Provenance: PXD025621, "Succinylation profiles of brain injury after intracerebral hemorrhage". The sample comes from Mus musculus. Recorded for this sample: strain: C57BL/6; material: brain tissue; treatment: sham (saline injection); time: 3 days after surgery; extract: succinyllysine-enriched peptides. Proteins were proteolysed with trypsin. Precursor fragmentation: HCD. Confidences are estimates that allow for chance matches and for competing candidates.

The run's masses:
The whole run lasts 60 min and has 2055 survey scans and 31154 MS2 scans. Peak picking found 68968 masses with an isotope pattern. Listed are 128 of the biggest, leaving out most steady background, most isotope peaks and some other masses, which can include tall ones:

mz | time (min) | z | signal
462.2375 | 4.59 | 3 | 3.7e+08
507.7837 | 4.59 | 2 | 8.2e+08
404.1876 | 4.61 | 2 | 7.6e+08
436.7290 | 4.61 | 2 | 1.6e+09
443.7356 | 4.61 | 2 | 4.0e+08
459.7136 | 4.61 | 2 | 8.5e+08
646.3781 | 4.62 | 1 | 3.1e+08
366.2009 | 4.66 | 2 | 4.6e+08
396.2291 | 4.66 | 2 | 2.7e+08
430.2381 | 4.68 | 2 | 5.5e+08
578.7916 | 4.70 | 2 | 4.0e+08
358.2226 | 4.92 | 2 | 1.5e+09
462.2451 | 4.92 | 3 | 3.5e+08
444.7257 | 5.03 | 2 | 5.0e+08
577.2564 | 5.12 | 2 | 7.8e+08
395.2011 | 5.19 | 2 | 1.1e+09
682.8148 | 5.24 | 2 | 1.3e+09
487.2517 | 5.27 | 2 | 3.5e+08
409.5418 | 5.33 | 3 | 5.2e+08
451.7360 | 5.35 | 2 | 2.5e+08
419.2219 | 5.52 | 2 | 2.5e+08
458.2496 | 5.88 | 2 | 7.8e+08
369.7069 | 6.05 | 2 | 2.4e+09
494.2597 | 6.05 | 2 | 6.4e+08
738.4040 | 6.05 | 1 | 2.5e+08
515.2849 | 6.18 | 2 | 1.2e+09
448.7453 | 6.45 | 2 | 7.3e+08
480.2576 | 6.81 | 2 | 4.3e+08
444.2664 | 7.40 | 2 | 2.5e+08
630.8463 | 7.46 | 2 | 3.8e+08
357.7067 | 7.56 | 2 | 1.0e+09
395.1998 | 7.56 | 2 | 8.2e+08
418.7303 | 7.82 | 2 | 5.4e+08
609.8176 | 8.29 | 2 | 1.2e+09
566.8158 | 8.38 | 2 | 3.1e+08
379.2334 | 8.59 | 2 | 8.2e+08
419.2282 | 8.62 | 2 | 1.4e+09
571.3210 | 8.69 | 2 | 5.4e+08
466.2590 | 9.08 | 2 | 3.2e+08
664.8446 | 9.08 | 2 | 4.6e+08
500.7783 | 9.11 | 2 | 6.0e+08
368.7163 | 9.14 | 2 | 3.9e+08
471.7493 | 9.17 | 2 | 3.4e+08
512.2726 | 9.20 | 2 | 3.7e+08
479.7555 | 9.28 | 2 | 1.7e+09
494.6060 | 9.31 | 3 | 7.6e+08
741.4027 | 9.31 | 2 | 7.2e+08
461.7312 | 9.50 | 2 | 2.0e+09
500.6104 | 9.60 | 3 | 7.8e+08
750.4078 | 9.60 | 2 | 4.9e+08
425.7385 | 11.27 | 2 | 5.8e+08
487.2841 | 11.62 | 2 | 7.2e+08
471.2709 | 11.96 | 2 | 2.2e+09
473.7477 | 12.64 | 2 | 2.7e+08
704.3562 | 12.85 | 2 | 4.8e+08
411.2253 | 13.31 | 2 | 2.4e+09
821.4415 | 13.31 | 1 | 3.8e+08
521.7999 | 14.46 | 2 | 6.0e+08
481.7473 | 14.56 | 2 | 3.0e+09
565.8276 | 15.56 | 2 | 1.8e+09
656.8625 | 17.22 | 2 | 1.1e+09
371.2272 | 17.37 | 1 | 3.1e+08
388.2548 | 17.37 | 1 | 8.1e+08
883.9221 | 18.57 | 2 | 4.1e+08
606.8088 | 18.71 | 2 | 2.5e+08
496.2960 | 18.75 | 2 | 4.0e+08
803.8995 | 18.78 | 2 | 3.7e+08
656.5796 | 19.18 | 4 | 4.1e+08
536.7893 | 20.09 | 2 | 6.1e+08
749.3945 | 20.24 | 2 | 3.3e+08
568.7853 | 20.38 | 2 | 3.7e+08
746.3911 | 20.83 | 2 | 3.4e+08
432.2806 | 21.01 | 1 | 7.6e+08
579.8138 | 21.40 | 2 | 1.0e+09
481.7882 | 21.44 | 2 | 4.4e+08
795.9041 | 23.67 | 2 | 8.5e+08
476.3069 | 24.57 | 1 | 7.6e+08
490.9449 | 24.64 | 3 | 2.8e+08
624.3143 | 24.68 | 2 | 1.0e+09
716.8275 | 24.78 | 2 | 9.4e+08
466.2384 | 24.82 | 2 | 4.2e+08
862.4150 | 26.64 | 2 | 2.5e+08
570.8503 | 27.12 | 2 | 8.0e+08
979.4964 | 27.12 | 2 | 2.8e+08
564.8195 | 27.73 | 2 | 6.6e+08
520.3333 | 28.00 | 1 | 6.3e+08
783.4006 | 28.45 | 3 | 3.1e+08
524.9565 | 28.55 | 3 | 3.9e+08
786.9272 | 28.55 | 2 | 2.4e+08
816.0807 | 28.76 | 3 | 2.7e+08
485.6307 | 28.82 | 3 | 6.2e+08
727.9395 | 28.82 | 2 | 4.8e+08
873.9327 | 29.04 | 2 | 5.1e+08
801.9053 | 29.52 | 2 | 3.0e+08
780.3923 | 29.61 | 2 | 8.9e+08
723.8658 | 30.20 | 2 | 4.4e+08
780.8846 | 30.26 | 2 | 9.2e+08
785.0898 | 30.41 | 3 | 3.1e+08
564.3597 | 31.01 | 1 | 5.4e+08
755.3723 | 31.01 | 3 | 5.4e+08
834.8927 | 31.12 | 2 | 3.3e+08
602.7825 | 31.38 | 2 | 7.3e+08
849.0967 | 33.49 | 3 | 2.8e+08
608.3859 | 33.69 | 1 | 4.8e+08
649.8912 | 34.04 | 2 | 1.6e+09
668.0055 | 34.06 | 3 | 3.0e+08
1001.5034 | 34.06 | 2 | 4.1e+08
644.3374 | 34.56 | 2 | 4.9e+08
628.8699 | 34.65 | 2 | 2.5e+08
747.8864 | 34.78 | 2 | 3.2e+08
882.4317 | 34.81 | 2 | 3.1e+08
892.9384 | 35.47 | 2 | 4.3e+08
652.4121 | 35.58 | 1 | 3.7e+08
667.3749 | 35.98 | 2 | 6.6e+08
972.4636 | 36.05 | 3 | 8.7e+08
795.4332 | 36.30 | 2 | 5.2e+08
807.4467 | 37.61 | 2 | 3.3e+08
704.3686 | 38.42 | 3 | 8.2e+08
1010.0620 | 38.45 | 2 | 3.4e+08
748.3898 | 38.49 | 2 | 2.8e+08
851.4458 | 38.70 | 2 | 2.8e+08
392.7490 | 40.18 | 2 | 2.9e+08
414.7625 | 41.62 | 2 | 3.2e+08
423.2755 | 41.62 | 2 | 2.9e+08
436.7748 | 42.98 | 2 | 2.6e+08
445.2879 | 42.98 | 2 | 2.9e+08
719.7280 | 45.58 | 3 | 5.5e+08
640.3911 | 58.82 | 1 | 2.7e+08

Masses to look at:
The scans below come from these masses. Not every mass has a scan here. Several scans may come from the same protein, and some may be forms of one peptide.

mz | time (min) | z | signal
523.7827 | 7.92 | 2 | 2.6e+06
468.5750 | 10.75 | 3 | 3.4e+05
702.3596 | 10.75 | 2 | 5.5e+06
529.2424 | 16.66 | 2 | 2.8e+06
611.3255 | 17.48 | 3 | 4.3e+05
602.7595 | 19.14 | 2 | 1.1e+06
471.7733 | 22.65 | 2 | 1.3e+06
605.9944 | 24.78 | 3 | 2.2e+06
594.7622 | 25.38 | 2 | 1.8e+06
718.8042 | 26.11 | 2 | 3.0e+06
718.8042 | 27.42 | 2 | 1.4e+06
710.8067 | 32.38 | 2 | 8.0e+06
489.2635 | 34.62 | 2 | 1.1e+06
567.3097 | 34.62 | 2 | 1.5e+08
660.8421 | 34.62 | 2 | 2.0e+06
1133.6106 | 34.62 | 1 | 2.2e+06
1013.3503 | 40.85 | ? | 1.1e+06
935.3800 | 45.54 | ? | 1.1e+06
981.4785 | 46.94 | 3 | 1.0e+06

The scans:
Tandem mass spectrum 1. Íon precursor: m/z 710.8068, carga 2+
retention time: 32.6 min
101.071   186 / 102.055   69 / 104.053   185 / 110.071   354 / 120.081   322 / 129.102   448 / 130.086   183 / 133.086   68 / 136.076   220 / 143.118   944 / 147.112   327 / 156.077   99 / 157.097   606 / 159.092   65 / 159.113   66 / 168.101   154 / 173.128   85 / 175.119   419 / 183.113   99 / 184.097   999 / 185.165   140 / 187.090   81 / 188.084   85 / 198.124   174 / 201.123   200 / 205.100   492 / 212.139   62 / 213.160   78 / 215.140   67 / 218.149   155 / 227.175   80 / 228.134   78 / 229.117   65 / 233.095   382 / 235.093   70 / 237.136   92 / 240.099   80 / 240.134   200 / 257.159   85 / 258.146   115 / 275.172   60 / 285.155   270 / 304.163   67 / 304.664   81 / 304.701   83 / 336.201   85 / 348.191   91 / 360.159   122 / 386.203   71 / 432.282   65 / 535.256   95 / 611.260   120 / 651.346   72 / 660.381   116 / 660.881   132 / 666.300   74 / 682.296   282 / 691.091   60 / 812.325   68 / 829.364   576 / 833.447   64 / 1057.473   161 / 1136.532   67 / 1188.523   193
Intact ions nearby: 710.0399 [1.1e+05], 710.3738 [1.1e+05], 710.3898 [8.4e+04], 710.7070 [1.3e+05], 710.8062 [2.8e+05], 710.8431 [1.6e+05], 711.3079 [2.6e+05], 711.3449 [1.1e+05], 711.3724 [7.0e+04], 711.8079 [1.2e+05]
Likeliest peptide: TMMK(succ)FAC(cam)FER
Match confidence: 90%
Protein: Solute carrier family 25 member 3 (Slc25a3, Q8VEM8)
Peak annotations: 102.055 is E immonium; 104.053 is M immonium; 120.081 is F immonium; 175.119 is y1; 205.100 is a2; 233.095 is b2; 304.163 is y2; 611.260 is y4; 682.296 is y5; 829.364 is y6; 1057.473 is y7; 1188.523 is y8

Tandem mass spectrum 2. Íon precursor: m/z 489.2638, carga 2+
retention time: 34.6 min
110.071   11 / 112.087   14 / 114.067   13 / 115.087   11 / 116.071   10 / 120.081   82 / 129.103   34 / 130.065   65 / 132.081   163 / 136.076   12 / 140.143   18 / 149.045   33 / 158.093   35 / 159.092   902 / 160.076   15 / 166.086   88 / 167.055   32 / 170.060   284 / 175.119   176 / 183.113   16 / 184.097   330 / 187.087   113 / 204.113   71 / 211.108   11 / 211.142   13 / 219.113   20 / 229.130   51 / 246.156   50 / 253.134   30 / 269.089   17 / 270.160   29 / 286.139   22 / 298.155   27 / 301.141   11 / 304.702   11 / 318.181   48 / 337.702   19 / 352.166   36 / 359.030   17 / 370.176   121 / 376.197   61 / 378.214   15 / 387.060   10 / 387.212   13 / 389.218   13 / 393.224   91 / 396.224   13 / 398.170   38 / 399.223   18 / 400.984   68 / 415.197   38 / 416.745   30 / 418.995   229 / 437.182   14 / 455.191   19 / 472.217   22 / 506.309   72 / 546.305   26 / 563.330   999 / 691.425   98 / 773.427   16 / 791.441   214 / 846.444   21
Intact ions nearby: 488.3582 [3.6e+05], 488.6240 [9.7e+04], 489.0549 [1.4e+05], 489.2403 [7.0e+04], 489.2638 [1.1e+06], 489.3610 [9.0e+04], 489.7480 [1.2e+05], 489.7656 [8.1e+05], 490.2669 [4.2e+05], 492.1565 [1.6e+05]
Likeliest peptide: WK(succ)GLFAR
Match confidence: 90%
Protein: Solute carrier family 25 member 3 (Slc25a3, Q8VEM8)
Peak annotations: 112.087 is R-NH3 immonium; 120.081 is F immonium; 158.093 is y1-NH3; 159.092 is W immonium; 175.119 is y1; 219.113 is internal FA; 229.130 is y2-NH3; 246.156 is y2; 286.139 is internal K(succ)G; 318.181 is internal GLF; 376.197 is y3-NH3; 389.218 is internal GLFA; 393.224 is y3; 396.224 is y6(2+); 398.170 is b2-NH3; 399.223 is internal K(succ)GL; 415.197 is b2; 455.191 is b3-NH3; 472.217 is b3; 506.309 is y4; 546.305 is y5-NH3; 563.330 is y5; 791.441 is y6

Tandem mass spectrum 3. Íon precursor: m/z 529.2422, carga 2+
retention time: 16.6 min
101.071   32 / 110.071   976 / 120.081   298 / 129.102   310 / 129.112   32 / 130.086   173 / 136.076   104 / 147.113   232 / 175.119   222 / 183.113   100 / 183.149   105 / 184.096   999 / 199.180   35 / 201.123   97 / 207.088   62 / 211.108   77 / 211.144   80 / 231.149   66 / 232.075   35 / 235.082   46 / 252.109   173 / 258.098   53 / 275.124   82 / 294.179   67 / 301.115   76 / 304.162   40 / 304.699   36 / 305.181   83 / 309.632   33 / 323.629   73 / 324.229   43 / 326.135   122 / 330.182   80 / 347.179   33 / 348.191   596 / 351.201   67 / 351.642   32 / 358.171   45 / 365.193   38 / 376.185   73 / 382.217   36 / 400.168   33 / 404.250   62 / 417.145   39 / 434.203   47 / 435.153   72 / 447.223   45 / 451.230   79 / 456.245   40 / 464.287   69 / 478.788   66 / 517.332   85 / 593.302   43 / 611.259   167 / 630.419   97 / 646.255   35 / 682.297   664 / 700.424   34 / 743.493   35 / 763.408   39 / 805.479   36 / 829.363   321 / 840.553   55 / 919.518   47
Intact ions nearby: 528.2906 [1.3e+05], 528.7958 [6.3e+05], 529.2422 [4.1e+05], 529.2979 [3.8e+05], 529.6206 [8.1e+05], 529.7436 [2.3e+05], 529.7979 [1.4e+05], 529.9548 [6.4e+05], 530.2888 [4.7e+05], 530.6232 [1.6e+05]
Relative to scan 1, this peptide measures about 363.13 Da lighter. Recurring here: scan 1's y1, y2, y4, y5 and y6.
Likeliest peptide: K(succ)FAC(cam)FER
Match confidence: 90%
Protein: Solute carrier family 25 member 3 (Slc25a3, Q8VEM8)
Peak annotations: 120.081 is F immonium; 129.112 is R immonium; 175.119 is y1; 201.123 is a1; 304.162 is y2; 348.191 is a2; 376.185 is b2; 434.203 is y3-NH3; 447.223 is b3; 451.230 is y3; 611.259 is y4; 682.297 is y5; 829.363 is y6

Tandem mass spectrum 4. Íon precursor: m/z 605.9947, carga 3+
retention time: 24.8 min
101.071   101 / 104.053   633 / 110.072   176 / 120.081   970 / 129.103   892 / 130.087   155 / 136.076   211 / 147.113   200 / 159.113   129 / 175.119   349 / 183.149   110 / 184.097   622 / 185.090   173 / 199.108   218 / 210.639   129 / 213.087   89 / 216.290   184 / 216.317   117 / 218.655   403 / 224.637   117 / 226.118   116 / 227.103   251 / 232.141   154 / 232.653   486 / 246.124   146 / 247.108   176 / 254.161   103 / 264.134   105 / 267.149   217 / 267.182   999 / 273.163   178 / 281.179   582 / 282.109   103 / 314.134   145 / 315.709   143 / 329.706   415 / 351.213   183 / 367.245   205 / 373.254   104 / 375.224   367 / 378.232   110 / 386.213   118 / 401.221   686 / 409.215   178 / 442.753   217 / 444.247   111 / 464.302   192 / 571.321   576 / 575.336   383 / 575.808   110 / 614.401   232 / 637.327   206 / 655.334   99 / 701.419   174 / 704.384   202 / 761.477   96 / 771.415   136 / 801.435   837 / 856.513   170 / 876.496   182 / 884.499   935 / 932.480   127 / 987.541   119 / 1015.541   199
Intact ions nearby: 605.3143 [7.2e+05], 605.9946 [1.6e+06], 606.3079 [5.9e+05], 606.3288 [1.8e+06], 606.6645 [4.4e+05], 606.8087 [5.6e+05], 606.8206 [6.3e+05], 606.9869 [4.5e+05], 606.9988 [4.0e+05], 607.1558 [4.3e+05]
Likeliest peptide: LPRPPPPEMPESLK(succ)K
Match confidence: 99%
Protein: Solute carrier family 25 member 3 (Slc25a3, Q8VEM8)
Peak annotations: 104.053 is M immonium; 129.103 is y1-H2O; 130.087 is y1-NH3; 147.113 is y1; 175.119 is b3-H2O(2+); 183.149 is a2; 199.108 is internal PE-CO; 227.103 is internal PE; 232.653 is b4(2+); 254.161 is internal PR; 281.179 is b5(2+); 314.134 is internal PES; 329.706 is b6(2+); 351.213 is internal PRP; 367.245 is b3; 375.224 is y2; 378.232 is b7(2+); 401.221 is y6(2+); 442.753 is b8(2+); 464.302 is b4; 575.336 is y4; 655.334 is internal PESLK(succ); 704.384 is y5; 801.435 is y6; 884.499 is b8; 932.480 is y7; 987.541 is a9; 1015.541 is b9

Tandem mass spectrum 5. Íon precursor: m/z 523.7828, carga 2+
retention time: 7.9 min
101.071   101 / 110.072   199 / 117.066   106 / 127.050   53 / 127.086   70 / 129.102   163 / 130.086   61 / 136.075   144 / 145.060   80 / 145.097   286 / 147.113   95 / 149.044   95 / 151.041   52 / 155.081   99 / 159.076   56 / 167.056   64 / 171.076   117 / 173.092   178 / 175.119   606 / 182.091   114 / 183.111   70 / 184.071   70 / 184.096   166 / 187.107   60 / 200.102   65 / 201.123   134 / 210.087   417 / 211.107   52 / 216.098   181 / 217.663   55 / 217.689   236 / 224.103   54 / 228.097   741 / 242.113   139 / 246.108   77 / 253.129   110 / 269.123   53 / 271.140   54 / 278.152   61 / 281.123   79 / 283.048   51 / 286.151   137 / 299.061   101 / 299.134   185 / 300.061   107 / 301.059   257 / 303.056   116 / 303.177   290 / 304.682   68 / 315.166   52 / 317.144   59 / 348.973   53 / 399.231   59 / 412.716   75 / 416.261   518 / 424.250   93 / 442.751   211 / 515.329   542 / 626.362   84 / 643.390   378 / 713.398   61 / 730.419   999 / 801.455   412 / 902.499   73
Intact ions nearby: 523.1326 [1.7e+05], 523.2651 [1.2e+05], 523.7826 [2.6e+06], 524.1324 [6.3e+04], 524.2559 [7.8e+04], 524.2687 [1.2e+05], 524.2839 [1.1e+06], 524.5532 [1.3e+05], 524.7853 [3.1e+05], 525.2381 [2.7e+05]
Likeliest peptide: GSTASQVLQR
Match confidence: 99%
Protein: Solute carrier family 25 member 3 (Slc25a3, Q8VEM8)
Peak annotations: 101.071 is Q immonium; 117.066 is a2; 127.050 is b2-H2O; 145.060 is b2; 145.097 is internal TA-CO; 155.081 is internal TA-H2O; 159.076 is internal AS; 173.092 is internal TA; 175.119 is y1; 216.098 is internal SQ; 228.097 is b3-H2O; 246.108 is b3; 286.151 is y2-NH3; 299.134 is b4-H2O; 303.177 is y2; 315.166 is internal SQV; 317.144 is b4; 399.231 is y3-NH3; 416.261 is y3; 442.751 is y8-H2O(2+); 515.329 is y4; 626.362 is y5-NH3; 643.390 is y5; 713.398 is y6-NH3; 730.419 is y6; 801.455 is y7; 902.499 is y8

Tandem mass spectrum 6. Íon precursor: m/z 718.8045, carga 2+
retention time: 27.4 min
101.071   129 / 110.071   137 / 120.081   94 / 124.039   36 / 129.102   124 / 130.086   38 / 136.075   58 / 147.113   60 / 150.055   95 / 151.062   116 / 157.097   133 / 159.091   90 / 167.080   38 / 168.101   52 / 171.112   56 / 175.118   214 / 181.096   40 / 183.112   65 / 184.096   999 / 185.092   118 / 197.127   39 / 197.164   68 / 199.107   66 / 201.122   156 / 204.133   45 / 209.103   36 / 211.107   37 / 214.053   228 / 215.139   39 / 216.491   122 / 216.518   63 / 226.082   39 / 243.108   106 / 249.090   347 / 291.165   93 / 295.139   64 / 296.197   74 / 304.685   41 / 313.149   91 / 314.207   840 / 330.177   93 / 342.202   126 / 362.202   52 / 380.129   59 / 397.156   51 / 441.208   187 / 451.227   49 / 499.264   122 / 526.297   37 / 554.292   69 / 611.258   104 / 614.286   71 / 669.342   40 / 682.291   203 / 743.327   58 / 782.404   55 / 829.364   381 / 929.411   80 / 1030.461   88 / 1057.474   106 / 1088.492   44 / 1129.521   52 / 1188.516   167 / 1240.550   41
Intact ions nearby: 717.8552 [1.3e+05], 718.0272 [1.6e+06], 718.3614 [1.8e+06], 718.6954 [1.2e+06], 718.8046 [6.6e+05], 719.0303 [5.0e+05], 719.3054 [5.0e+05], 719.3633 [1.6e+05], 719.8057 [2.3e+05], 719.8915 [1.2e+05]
Compared with scan 1, the neutral mass is about 16.00 Da heavier. The peaks in common include scan 1's y1, y4, y5, y6, y7 and y8. Shifted by that mass: that scan's b2 to 249.090.
Likeliest peptide: TM(ox)MK(succ)FAC(cam)FER
Match confidence: 90%
Protein: Solute carrier family 25 member 3 (Slc25a3, Q8VEM8)
Peak annotations: 120.081 is F immonium; 175.118 is y1; 185.092 is b2-CH4SO; 249.090 is b2; 380.129 is b3; 451.227 is y3; 611.258 is y4; 682.291 is y5; 829.364 is y6; 1057.474 is y7; 1188.516 is y8

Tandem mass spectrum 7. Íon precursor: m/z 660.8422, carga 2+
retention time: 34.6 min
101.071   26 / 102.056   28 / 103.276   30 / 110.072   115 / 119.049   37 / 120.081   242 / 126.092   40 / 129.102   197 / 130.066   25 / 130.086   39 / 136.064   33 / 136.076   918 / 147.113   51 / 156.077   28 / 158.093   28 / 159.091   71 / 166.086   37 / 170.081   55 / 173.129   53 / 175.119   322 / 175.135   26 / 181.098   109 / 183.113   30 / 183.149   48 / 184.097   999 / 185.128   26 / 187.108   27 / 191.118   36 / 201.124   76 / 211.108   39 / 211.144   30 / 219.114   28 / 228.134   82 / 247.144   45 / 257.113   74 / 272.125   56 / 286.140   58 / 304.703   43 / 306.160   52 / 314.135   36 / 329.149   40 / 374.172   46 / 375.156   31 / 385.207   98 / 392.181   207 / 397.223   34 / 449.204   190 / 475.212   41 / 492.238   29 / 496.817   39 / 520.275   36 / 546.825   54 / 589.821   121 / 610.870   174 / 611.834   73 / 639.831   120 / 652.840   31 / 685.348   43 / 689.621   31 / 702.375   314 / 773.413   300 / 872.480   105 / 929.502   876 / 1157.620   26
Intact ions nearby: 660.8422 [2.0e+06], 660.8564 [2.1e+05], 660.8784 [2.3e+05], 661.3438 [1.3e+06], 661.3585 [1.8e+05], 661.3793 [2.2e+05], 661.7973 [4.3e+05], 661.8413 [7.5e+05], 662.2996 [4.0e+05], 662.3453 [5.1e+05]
Likeliest peptide: YK(succ)GVAPLWMR
Match confidence: 90%
Protein: Solute carrier family 25 member 3 (Slc25a3, Q8VEM8)
Peak annotations: 136.076 is Y immonium; 158.093 is y1-NH3; 159.091 is W immonium; 175.119 is y1; 183.149 is internal PL-CO; 211.144 is internal PL; 228.134 is internal GVA; 286.140 is internal K(succ)G; 306.160 is y2; 374.172 is b2-H2O; 375.156 is b2-NH3; 385.207 is internal K(succ)GV; 392.181 is b2; 397.223 is internal PLW; 449.204 is b3; 475.212 is y3-NH3; 492.238 is y3; 685.348 is y5-NH3; 702.375 is y5; 773.413 is y6; 872.480 is y7; 929.502 is y8; 1157.620 is y9

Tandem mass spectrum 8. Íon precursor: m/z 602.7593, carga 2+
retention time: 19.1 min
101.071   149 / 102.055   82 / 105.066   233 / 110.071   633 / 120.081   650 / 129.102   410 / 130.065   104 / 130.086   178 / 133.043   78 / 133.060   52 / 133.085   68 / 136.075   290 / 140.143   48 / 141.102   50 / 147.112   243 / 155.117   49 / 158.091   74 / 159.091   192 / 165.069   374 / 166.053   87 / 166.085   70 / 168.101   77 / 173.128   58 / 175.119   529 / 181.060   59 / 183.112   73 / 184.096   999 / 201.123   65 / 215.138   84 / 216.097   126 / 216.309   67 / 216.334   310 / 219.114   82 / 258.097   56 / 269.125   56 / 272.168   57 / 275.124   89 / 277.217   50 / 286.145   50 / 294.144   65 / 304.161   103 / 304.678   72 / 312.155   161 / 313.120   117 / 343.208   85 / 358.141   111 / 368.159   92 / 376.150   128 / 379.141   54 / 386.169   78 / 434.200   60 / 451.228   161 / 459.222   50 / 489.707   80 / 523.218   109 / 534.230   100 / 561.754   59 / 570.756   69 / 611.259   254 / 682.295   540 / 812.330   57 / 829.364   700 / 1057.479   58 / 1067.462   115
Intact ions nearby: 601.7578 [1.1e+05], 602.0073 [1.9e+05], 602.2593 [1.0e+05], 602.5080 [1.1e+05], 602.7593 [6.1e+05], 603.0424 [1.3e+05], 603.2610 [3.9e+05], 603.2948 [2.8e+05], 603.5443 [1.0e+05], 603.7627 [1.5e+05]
Compared with scan 6, the neutral mass is about 232.09 Da lighter. Recurring here: that scan's y1, y3, y4, y5, y6 and y7.
Likeliest peptide: M(ox)K(succ)FAC(cam)FER
Match confidence: 90%
Protein: Solute carrier family 25 member 3 (Slc25a3, Q8VEM8)
Peak annotations: 102.055 is E immonium; 120.081 is F immonium; 133.043 is C(cam) immonium; 158.091 is y1-NH3; 175.119 is y1; 304.161 is y2; 312.155 is b2-CH4SO; 358.141 is b2-H2O; 376.150 is b2; 379.141 is internal FAC(cam); 434.200 is y3-NH3; 451.228 is y3; 459.222 is b3-CH4SO; 523.218 is b3; 570.756 is precursor-CH4SO(2+); 611.259 is y4; 682.295 is y5; 812.330 is y6-NH3; 829.364 is y6; 1057.479 is y7

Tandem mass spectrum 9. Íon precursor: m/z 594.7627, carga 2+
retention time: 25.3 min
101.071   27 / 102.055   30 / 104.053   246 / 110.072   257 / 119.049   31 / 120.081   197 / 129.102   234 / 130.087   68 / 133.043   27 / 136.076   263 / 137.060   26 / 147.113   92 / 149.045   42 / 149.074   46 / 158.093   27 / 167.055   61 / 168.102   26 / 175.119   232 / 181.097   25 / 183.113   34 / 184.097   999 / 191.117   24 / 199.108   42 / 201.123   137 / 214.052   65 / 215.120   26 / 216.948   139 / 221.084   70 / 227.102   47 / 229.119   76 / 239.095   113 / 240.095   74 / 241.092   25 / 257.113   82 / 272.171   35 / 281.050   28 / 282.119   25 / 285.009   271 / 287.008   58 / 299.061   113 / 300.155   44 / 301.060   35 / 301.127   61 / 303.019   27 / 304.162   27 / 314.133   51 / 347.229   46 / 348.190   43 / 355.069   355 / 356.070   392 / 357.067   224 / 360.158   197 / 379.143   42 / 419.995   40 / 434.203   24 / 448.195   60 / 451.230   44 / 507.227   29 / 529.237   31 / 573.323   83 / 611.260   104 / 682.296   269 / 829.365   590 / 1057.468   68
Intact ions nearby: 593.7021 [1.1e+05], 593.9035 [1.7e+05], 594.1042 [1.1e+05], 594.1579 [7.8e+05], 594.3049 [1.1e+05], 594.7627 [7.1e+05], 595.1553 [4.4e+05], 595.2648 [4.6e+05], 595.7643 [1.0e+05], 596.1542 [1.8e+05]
Against scan 8, this peptide measures about 15.99 Da lighter. Shared peaks include that scan's y1, y2, y3, y4, y5, y6 and y7. Shifted by that mass: scan 8's b2 to 360.158, b3 to 507.227.
Likeliest peptide: MK(succ)FAC(cam)FER
Match confidence: 90%
Protein: Solute carrier family 25 member 3 (Slc25a3, Q8VEM8)
Peak annotations: 102.055 is E immonium; 104.053 is M immonium; 120.081 is F immonium; 133.043 is C(cam) immonium; 158.093 is y1-NH3; 175.119 is y1; 304.162 is y2; 360.158 is b2; 379.143 is internal FAC(cam); 434.203 is y3-NH3; 451.230 is y3; 507.227 is b3; 529.237 is y7(2+); 611.260 is y4; 682.296 is y5; 829.365 is y6; 1057.468 is y7

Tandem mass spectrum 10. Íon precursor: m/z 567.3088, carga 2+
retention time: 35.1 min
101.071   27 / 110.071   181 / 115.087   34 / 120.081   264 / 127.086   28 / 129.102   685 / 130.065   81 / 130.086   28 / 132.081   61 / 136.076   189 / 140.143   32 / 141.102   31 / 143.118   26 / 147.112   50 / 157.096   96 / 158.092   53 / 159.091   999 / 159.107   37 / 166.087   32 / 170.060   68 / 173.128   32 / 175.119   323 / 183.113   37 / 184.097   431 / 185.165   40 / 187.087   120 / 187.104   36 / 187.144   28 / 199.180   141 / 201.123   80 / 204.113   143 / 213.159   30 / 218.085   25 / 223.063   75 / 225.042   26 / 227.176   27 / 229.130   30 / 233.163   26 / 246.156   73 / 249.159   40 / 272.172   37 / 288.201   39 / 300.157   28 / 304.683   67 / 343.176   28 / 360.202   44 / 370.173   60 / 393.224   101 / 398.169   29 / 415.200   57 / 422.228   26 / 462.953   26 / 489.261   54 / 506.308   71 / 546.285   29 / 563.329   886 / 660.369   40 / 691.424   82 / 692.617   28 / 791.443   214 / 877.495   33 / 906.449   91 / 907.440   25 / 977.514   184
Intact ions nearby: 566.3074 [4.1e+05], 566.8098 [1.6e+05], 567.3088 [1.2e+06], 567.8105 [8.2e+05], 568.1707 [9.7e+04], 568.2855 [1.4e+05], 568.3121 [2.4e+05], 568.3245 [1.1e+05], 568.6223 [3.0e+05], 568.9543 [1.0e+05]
Relative to scan 2, this peptide measures about 156.09 Da heavier. The two peak together, so the shorter may have broken off the longer in the ion source. Recurring here: scan 2's y1, y2, y3, y4, y5 and y6.
Likeliest peptide: GVWK(succ)GLFAR
Match confidence: 99%
Protein: Solute carrier family 25 member 3 (Slc25a3, Q8VEM8)
Peak annotations: 120.081 is F immonium; 129.102 is a2; 157.096 is b2; 158.092 is y1-NH3; 159.091 is W immonium; 175.119 is y1; 229.130 is y2-NH3; 246.156 is y2; 343.176 is b3; 393.224 is y3; 415.200 is internal WK(succ); 489.261 is y7(2+); 506.308 is y4; 563.329 is y5; 791.443 is y6; 977.514 is y7

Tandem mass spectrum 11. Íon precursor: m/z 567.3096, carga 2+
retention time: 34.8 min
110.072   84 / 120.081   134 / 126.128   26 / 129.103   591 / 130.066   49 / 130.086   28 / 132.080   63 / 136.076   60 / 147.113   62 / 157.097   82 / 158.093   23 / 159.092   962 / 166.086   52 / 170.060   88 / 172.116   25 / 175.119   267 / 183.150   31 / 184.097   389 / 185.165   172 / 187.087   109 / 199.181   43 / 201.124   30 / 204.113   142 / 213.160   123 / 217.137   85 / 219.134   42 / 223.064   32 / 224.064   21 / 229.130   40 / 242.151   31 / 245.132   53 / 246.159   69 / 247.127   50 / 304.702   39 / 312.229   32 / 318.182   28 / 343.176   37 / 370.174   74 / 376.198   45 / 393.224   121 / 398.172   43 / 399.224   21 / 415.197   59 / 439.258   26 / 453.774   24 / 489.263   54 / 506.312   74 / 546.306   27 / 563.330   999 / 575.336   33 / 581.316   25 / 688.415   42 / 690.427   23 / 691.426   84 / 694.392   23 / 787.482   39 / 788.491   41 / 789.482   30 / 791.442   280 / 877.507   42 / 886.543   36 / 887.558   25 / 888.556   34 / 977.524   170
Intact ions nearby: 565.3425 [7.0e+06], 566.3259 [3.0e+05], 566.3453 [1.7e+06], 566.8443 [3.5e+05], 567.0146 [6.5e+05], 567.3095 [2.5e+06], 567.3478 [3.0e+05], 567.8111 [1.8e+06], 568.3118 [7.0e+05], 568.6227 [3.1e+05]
The same precursor as scan 10 and at about the same time. The peaks in common include scan 10's y1, y2, y3, y4, y5, y6, y7 and y7(2+).
Likeliest peptide: GVWK(succ)GLFAR
Match confidence: 99%
Protein: Solute carrier family 25 member 3 (Slc25a3, Q8VEM8)
Peak annotations: 120.081 is F immonium; 129.103 is a2; 157.097 is b2; 158.093 is y1-NH3; 159.092 is W immonium; 175.119 is y1; 229.130 is y2-NH3; 246.159 is y2; 318.182 is internal GLF; 343.176 is b3; 376.198 is y3-NH3; 393.224 is y3; 399.224 is internal K(succ)GL; 415.197 is internal WK(succ); 489.263 is y7(2+); 506.312 is y4; 546.306 is y5-NH3; 563.330 is y5; 791.442 is y6; 977.524 is y7

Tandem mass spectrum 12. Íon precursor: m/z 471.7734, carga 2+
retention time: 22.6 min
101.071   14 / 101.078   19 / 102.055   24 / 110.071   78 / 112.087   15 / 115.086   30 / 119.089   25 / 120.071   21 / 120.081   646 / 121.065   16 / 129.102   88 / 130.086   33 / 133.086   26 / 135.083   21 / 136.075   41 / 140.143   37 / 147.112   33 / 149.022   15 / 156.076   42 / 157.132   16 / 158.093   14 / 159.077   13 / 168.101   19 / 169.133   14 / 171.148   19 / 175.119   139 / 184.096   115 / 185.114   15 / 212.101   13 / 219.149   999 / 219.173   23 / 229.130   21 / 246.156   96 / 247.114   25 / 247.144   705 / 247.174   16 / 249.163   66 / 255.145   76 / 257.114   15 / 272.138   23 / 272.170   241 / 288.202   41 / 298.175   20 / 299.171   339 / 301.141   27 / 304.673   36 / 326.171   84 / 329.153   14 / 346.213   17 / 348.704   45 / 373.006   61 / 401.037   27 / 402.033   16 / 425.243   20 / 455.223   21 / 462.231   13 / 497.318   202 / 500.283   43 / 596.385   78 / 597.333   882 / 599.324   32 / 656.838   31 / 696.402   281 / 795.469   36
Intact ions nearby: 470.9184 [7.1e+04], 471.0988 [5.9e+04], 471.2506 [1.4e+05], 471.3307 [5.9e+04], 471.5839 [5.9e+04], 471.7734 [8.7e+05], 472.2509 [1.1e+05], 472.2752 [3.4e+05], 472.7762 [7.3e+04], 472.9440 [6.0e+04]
Likeliest peptide: FVVPK(succ)PR
Match confidence: 99%
Protein: Solute carrier family 25 member 3 (Slc25a3, Q8VEM8)
Peak annotations: 112.087 is R-NH3 immonium; 120.081 is F immonium; 158.093 is y1-NH3; 175.119 is y1; 219.149 is a2; 229.130 is b2-H2O; 247.144 is b2; 255.145 is y2-NH3; 272.170 is y2; 298.175 is internal PK(succ)-CO; 299.171 is y4(2+); 326.171 is internal PK(succ); 346.213 is b3; 348.704 is y5(2+); 500.283 is y3; 597.333 is y4; 696.402 is y5; 795.469 is y6

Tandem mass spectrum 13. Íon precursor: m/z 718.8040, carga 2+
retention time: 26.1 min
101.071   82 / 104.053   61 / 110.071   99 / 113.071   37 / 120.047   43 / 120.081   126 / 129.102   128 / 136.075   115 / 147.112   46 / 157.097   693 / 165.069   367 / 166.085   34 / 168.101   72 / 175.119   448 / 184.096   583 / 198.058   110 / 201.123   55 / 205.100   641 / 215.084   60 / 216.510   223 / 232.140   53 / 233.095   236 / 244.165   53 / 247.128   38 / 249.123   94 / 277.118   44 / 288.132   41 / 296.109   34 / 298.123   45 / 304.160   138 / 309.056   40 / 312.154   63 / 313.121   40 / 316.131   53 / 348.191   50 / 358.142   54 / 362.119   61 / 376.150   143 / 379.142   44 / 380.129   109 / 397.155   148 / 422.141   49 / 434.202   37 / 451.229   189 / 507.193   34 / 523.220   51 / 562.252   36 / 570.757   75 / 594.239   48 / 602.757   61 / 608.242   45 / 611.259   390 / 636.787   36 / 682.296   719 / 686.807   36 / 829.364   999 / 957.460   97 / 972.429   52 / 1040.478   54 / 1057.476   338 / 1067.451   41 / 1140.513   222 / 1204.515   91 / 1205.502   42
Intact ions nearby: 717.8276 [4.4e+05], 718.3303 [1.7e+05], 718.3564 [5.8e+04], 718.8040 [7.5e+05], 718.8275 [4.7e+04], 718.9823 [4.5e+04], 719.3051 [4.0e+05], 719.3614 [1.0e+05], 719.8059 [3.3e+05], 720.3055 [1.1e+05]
Same precursor as scan 6. A modification may sit on another residue here, which would move the fragments between the two sites. Recurring here: scan 6's b3, y1, y3, y4, y5, y6 and y7.
Likeliest peptide: TMM(ox)K(succ)FAC(cam)FER
Match confidence: 90%
Protein: Solute carrier family 25 member 3 (Slc25a3, Q8VEM8)
Peak annotations: 104.053 is M immonium; 120.081 is F immonium; 175.119 is y1; 205.100 is a2; 215.084 is b2-H2O; 233.095 is b2; 249.123 is internal FE-CO; 277.118 is internal FE; 304.160 is y2; 316.131 is b3-CH4SO; 362.119 is b3-H2O; 376.150 is internal M(ox)K(succ); 379.142 is internal FAC(cam); 380.129 is b3; 434.202 is y3-NH3; 451.229 is y3; 507.193 is internal MM(ox)K(succ); 523.220 is internal M(ox)K(succ)F; 570.757 is y8-CH4SO(2+); 602.757 is y8(2+); 608.242 is b4; 611.259 is y4; 682.296 is y5; 686.807 is precursor-CH4SO(2+); 829.364 is y6; 1057.476 is y7; 1140.513 is y8-CH4SO; 1204.515 is y8

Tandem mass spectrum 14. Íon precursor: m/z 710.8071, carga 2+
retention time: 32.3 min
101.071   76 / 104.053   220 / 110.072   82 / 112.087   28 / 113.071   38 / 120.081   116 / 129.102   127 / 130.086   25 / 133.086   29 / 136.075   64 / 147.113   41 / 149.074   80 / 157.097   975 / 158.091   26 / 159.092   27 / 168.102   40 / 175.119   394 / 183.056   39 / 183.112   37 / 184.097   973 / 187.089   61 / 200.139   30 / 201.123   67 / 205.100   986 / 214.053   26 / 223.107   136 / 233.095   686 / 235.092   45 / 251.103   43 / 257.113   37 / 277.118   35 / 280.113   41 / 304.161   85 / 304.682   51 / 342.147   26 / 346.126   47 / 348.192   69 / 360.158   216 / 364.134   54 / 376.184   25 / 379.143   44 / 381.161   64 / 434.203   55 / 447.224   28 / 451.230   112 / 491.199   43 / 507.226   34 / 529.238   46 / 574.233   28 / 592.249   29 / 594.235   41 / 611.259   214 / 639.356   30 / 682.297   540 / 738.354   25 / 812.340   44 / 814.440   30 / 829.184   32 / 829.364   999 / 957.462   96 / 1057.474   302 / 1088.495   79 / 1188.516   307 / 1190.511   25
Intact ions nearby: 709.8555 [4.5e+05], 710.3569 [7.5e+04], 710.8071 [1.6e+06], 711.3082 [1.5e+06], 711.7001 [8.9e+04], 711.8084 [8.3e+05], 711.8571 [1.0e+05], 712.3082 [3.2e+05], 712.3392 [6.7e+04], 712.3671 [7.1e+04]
The same precursor as scan 1 and at about the same time. Shared peaks include that scan's b2, y1, y2, y4, y5, y6, y7 and y8.
Likeliest peptide: TMMK(succ)FAC(cam)FER
Match confidence: 90%
Protein: Solute carrier family 25 member 3 (Slc25a3, Q8VEM8)
Peak annotations: 104.053 is M immonium; 112.087 is R-NH3 immonium; 120.081 is F immonium; 158.091 is y1-NH3; 175.119 is y1; 205.100 is a2; 233.095 is b2; 277.118 is internal FE; 304.161 is y2; 346.126 is b3-H2O; 348.192 is internal K(succ)F-CO; 360.158 is internal MK(succ); 364.134 is b3; 376.184 is internal K(succ)F; 379.143 is internal FAC(cam); 434.203 is y3-NH3; 447.224 is internal K(succ)FA; 451.230 is y3; 491.199 is internal MMK(succ); 507.226 is internal MK(succ)F; 529.238 is y7(2+); 574.233 is b4-H2O; 592.249 is b4; 594.235 is y4-NH3; 611.259 is y4; 682.297 is y5; 812.340 is y6-NH3; 829.364 is y6; 1057.474 is y7; 1188.516 is y8

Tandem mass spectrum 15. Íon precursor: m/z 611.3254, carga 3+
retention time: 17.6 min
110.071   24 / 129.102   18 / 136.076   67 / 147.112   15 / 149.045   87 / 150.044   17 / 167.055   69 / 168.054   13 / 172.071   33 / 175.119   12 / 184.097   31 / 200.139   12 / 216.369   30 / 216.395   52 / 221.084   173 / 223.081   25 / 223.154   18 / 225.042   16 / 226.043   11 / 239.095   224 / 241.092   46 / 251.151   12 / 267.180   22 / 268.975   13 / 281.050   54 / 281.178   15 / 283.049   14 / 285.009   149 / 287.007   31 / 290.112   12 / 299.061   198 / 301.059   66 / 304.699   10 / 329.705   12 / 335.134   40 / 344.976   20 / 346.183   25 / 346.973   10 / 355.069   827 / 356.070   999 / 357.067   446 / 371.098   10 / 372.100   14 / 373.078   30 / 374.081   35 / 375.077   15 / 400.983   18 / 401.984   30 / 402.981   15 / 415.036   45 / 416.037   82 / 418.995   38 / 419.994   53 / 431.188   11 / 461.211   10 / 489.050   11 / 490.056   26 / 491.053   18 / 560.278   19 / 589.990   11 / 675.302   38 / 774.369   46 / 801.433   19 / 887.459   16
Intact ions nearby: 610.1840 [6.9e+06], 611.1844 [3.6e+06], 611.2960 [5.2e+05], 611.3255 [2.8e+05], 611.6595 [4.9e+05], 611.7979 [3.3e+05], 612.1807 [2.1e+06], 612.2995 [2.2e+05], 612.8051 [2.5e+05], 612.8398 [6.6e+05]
Likeliest peptide: LPRPPPPEM(ox)PESLK(succ)K
Match confidence: 50%
Not ruled out: LPRPPPPEM(ox)PESLKK(succ), 40%
Protein: Solute carrier family 25 member 3 (Slc25a3, Q8VEM8)
Peak annotations (best match): 129.102 is y1-H2O; 147.112 is y1; 175.119 is b3-H2O(2+); 281.178 is b5(2+); 329.705 is b6(2+); 589.990 is precursor-CH4SO(3+); 801.433 is y6
Likely co-fragmented peptide: GNYLVDVDGNR, charge 2, m/z 611.30; its peaks: 172.071 is b2; 335.134 is b3; 346.183 is y3; 461.211 is y4; 560.278 is y5; 675.302 is y6; 774.369 is y7; 887.459 is y8

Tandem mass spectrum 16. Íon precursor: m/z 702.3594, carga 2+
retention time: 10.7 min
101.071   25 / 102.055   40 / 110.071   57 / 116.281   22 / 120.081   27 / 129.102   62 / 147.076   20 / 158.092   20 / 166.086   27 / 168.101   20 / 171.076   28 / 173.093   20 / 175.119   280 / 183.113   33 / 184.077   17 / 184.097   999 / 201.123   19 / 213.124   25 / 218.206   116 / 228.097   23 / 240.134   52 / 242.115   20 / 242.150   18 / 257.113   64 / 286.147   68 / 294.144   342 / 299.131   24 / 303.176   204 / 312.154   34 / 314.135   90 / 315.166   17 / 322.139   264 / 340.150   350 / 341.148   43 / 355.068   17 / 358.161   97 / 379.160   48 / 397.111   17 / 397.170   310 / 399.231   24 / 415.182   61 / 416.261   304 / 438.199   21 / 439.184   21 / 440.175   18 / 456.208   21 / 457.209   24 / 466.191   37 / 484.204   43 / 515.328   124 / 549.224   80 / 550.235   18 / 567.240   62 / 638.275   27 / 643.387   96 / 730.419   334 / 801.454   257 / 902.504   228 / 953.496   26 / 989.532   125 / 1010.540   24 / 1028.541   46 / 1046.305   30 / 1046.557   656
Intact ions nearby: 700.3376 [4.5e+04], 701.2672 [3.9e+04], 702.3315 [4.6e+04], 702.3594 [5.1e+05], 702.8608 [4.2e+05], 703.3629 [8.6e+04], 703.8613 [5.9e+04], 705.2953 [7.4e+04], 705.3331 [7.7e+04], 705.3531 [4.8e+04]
Against scan 5, the neutral mass is about 357.15 Da heavier. Recurring here: that scan's y1, y2, y3, y4, y5, y6, y7 and y8.
Likeliest peptide: EK(succ)GSTASQVLQR
Match confidence: 99%
Protein: Solute carrier family 25 member 3 (Slc25a3, Q8VEM8)
Peak annotations: 101.071 is Q immonium; 102.055 is a1; 158.092 is y1-NH3; 173.093 is internal TA; 175.119 is y1; 242.150 is internal LQ; 286.147 is y2-NH3; 303.176 is y2; 315.166 is internal SQV; 340.150 is b2-H2O; 358.161 is b2; 397.170 is b3-H2O; 399.231 is y3-NH3; 415.182 is b3; 416.261 is y3; 484.204 is b4-H2O; 515.328 is y4; 643.387 is y5; 730.419 is y6; 801.454 is y7; 902.504 is y8; 989.532 is y9; 1028.541 is y10-H2O; 1046.557 is y10

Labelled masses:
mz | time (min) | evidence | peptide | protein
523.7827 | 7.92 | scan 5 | GSTASQVLQR | Slc25a3
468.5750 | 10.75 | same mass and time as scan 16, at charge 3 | EK(succ)GSTASQVLQR | Slc25a3
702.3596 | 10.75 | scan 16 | EK(succ)GSTASQVLQR | Slc25a3
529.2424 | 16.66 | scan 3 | K(succ)FAC(cam)FER | Slc25a3
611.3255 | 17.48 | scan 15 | LPRPPPPEM(ox)PESLK(succ)K (site uncertain) | Slc25a3
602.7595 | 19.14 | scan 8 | M(ox)K(succ)FAC(cam)FER | Slc25a3
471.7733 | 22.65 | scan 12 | FVVPK(succ)PR | Slc25a3
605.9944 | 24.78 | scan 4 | LPRPPPPEMPESLK(succ)K | Slc25a3
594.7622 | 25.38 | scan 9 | MK(succ)FAC(cam)FER | Slc25a3
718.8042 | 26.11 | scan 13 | TMM(ox)K(succ)FAC(cam)FER | Slc25a3
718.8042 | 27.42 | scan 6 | TM(ox)MK(succ)FAC(cam)FER | Slc25a3
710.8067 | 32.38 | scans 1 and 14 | TMMK(succ)FAC(cam)FER | Slc25a3
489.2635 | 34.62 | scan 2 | WK(succ)GLFAR | Slc25a3
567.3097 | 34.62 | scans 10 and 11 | GVWK(succ)GLFAR | Slc25a3
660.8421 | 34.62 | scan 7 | YK(succ)GVAPLWMR | Slc25a3
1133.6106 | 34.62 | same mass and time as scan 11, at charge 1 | GVWK(succ)GLFAR | Slc25a3
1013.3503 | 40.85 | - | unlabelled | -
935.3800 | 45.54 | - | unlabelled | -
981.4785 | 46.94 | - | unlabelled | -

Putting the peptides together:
- Scans 1, 2, 3, 4, 5, 6, 7, 8, 9, 10, 11, 12, 13, 14, 15 and 16: 10 peptides of Solute carrier family 25 member 3 (Slc25a3, Q8VEM8). These scans cover residues 212-221, 226-235, 243-249, 289-300, 305-313 and 337-351 of its 357 residues.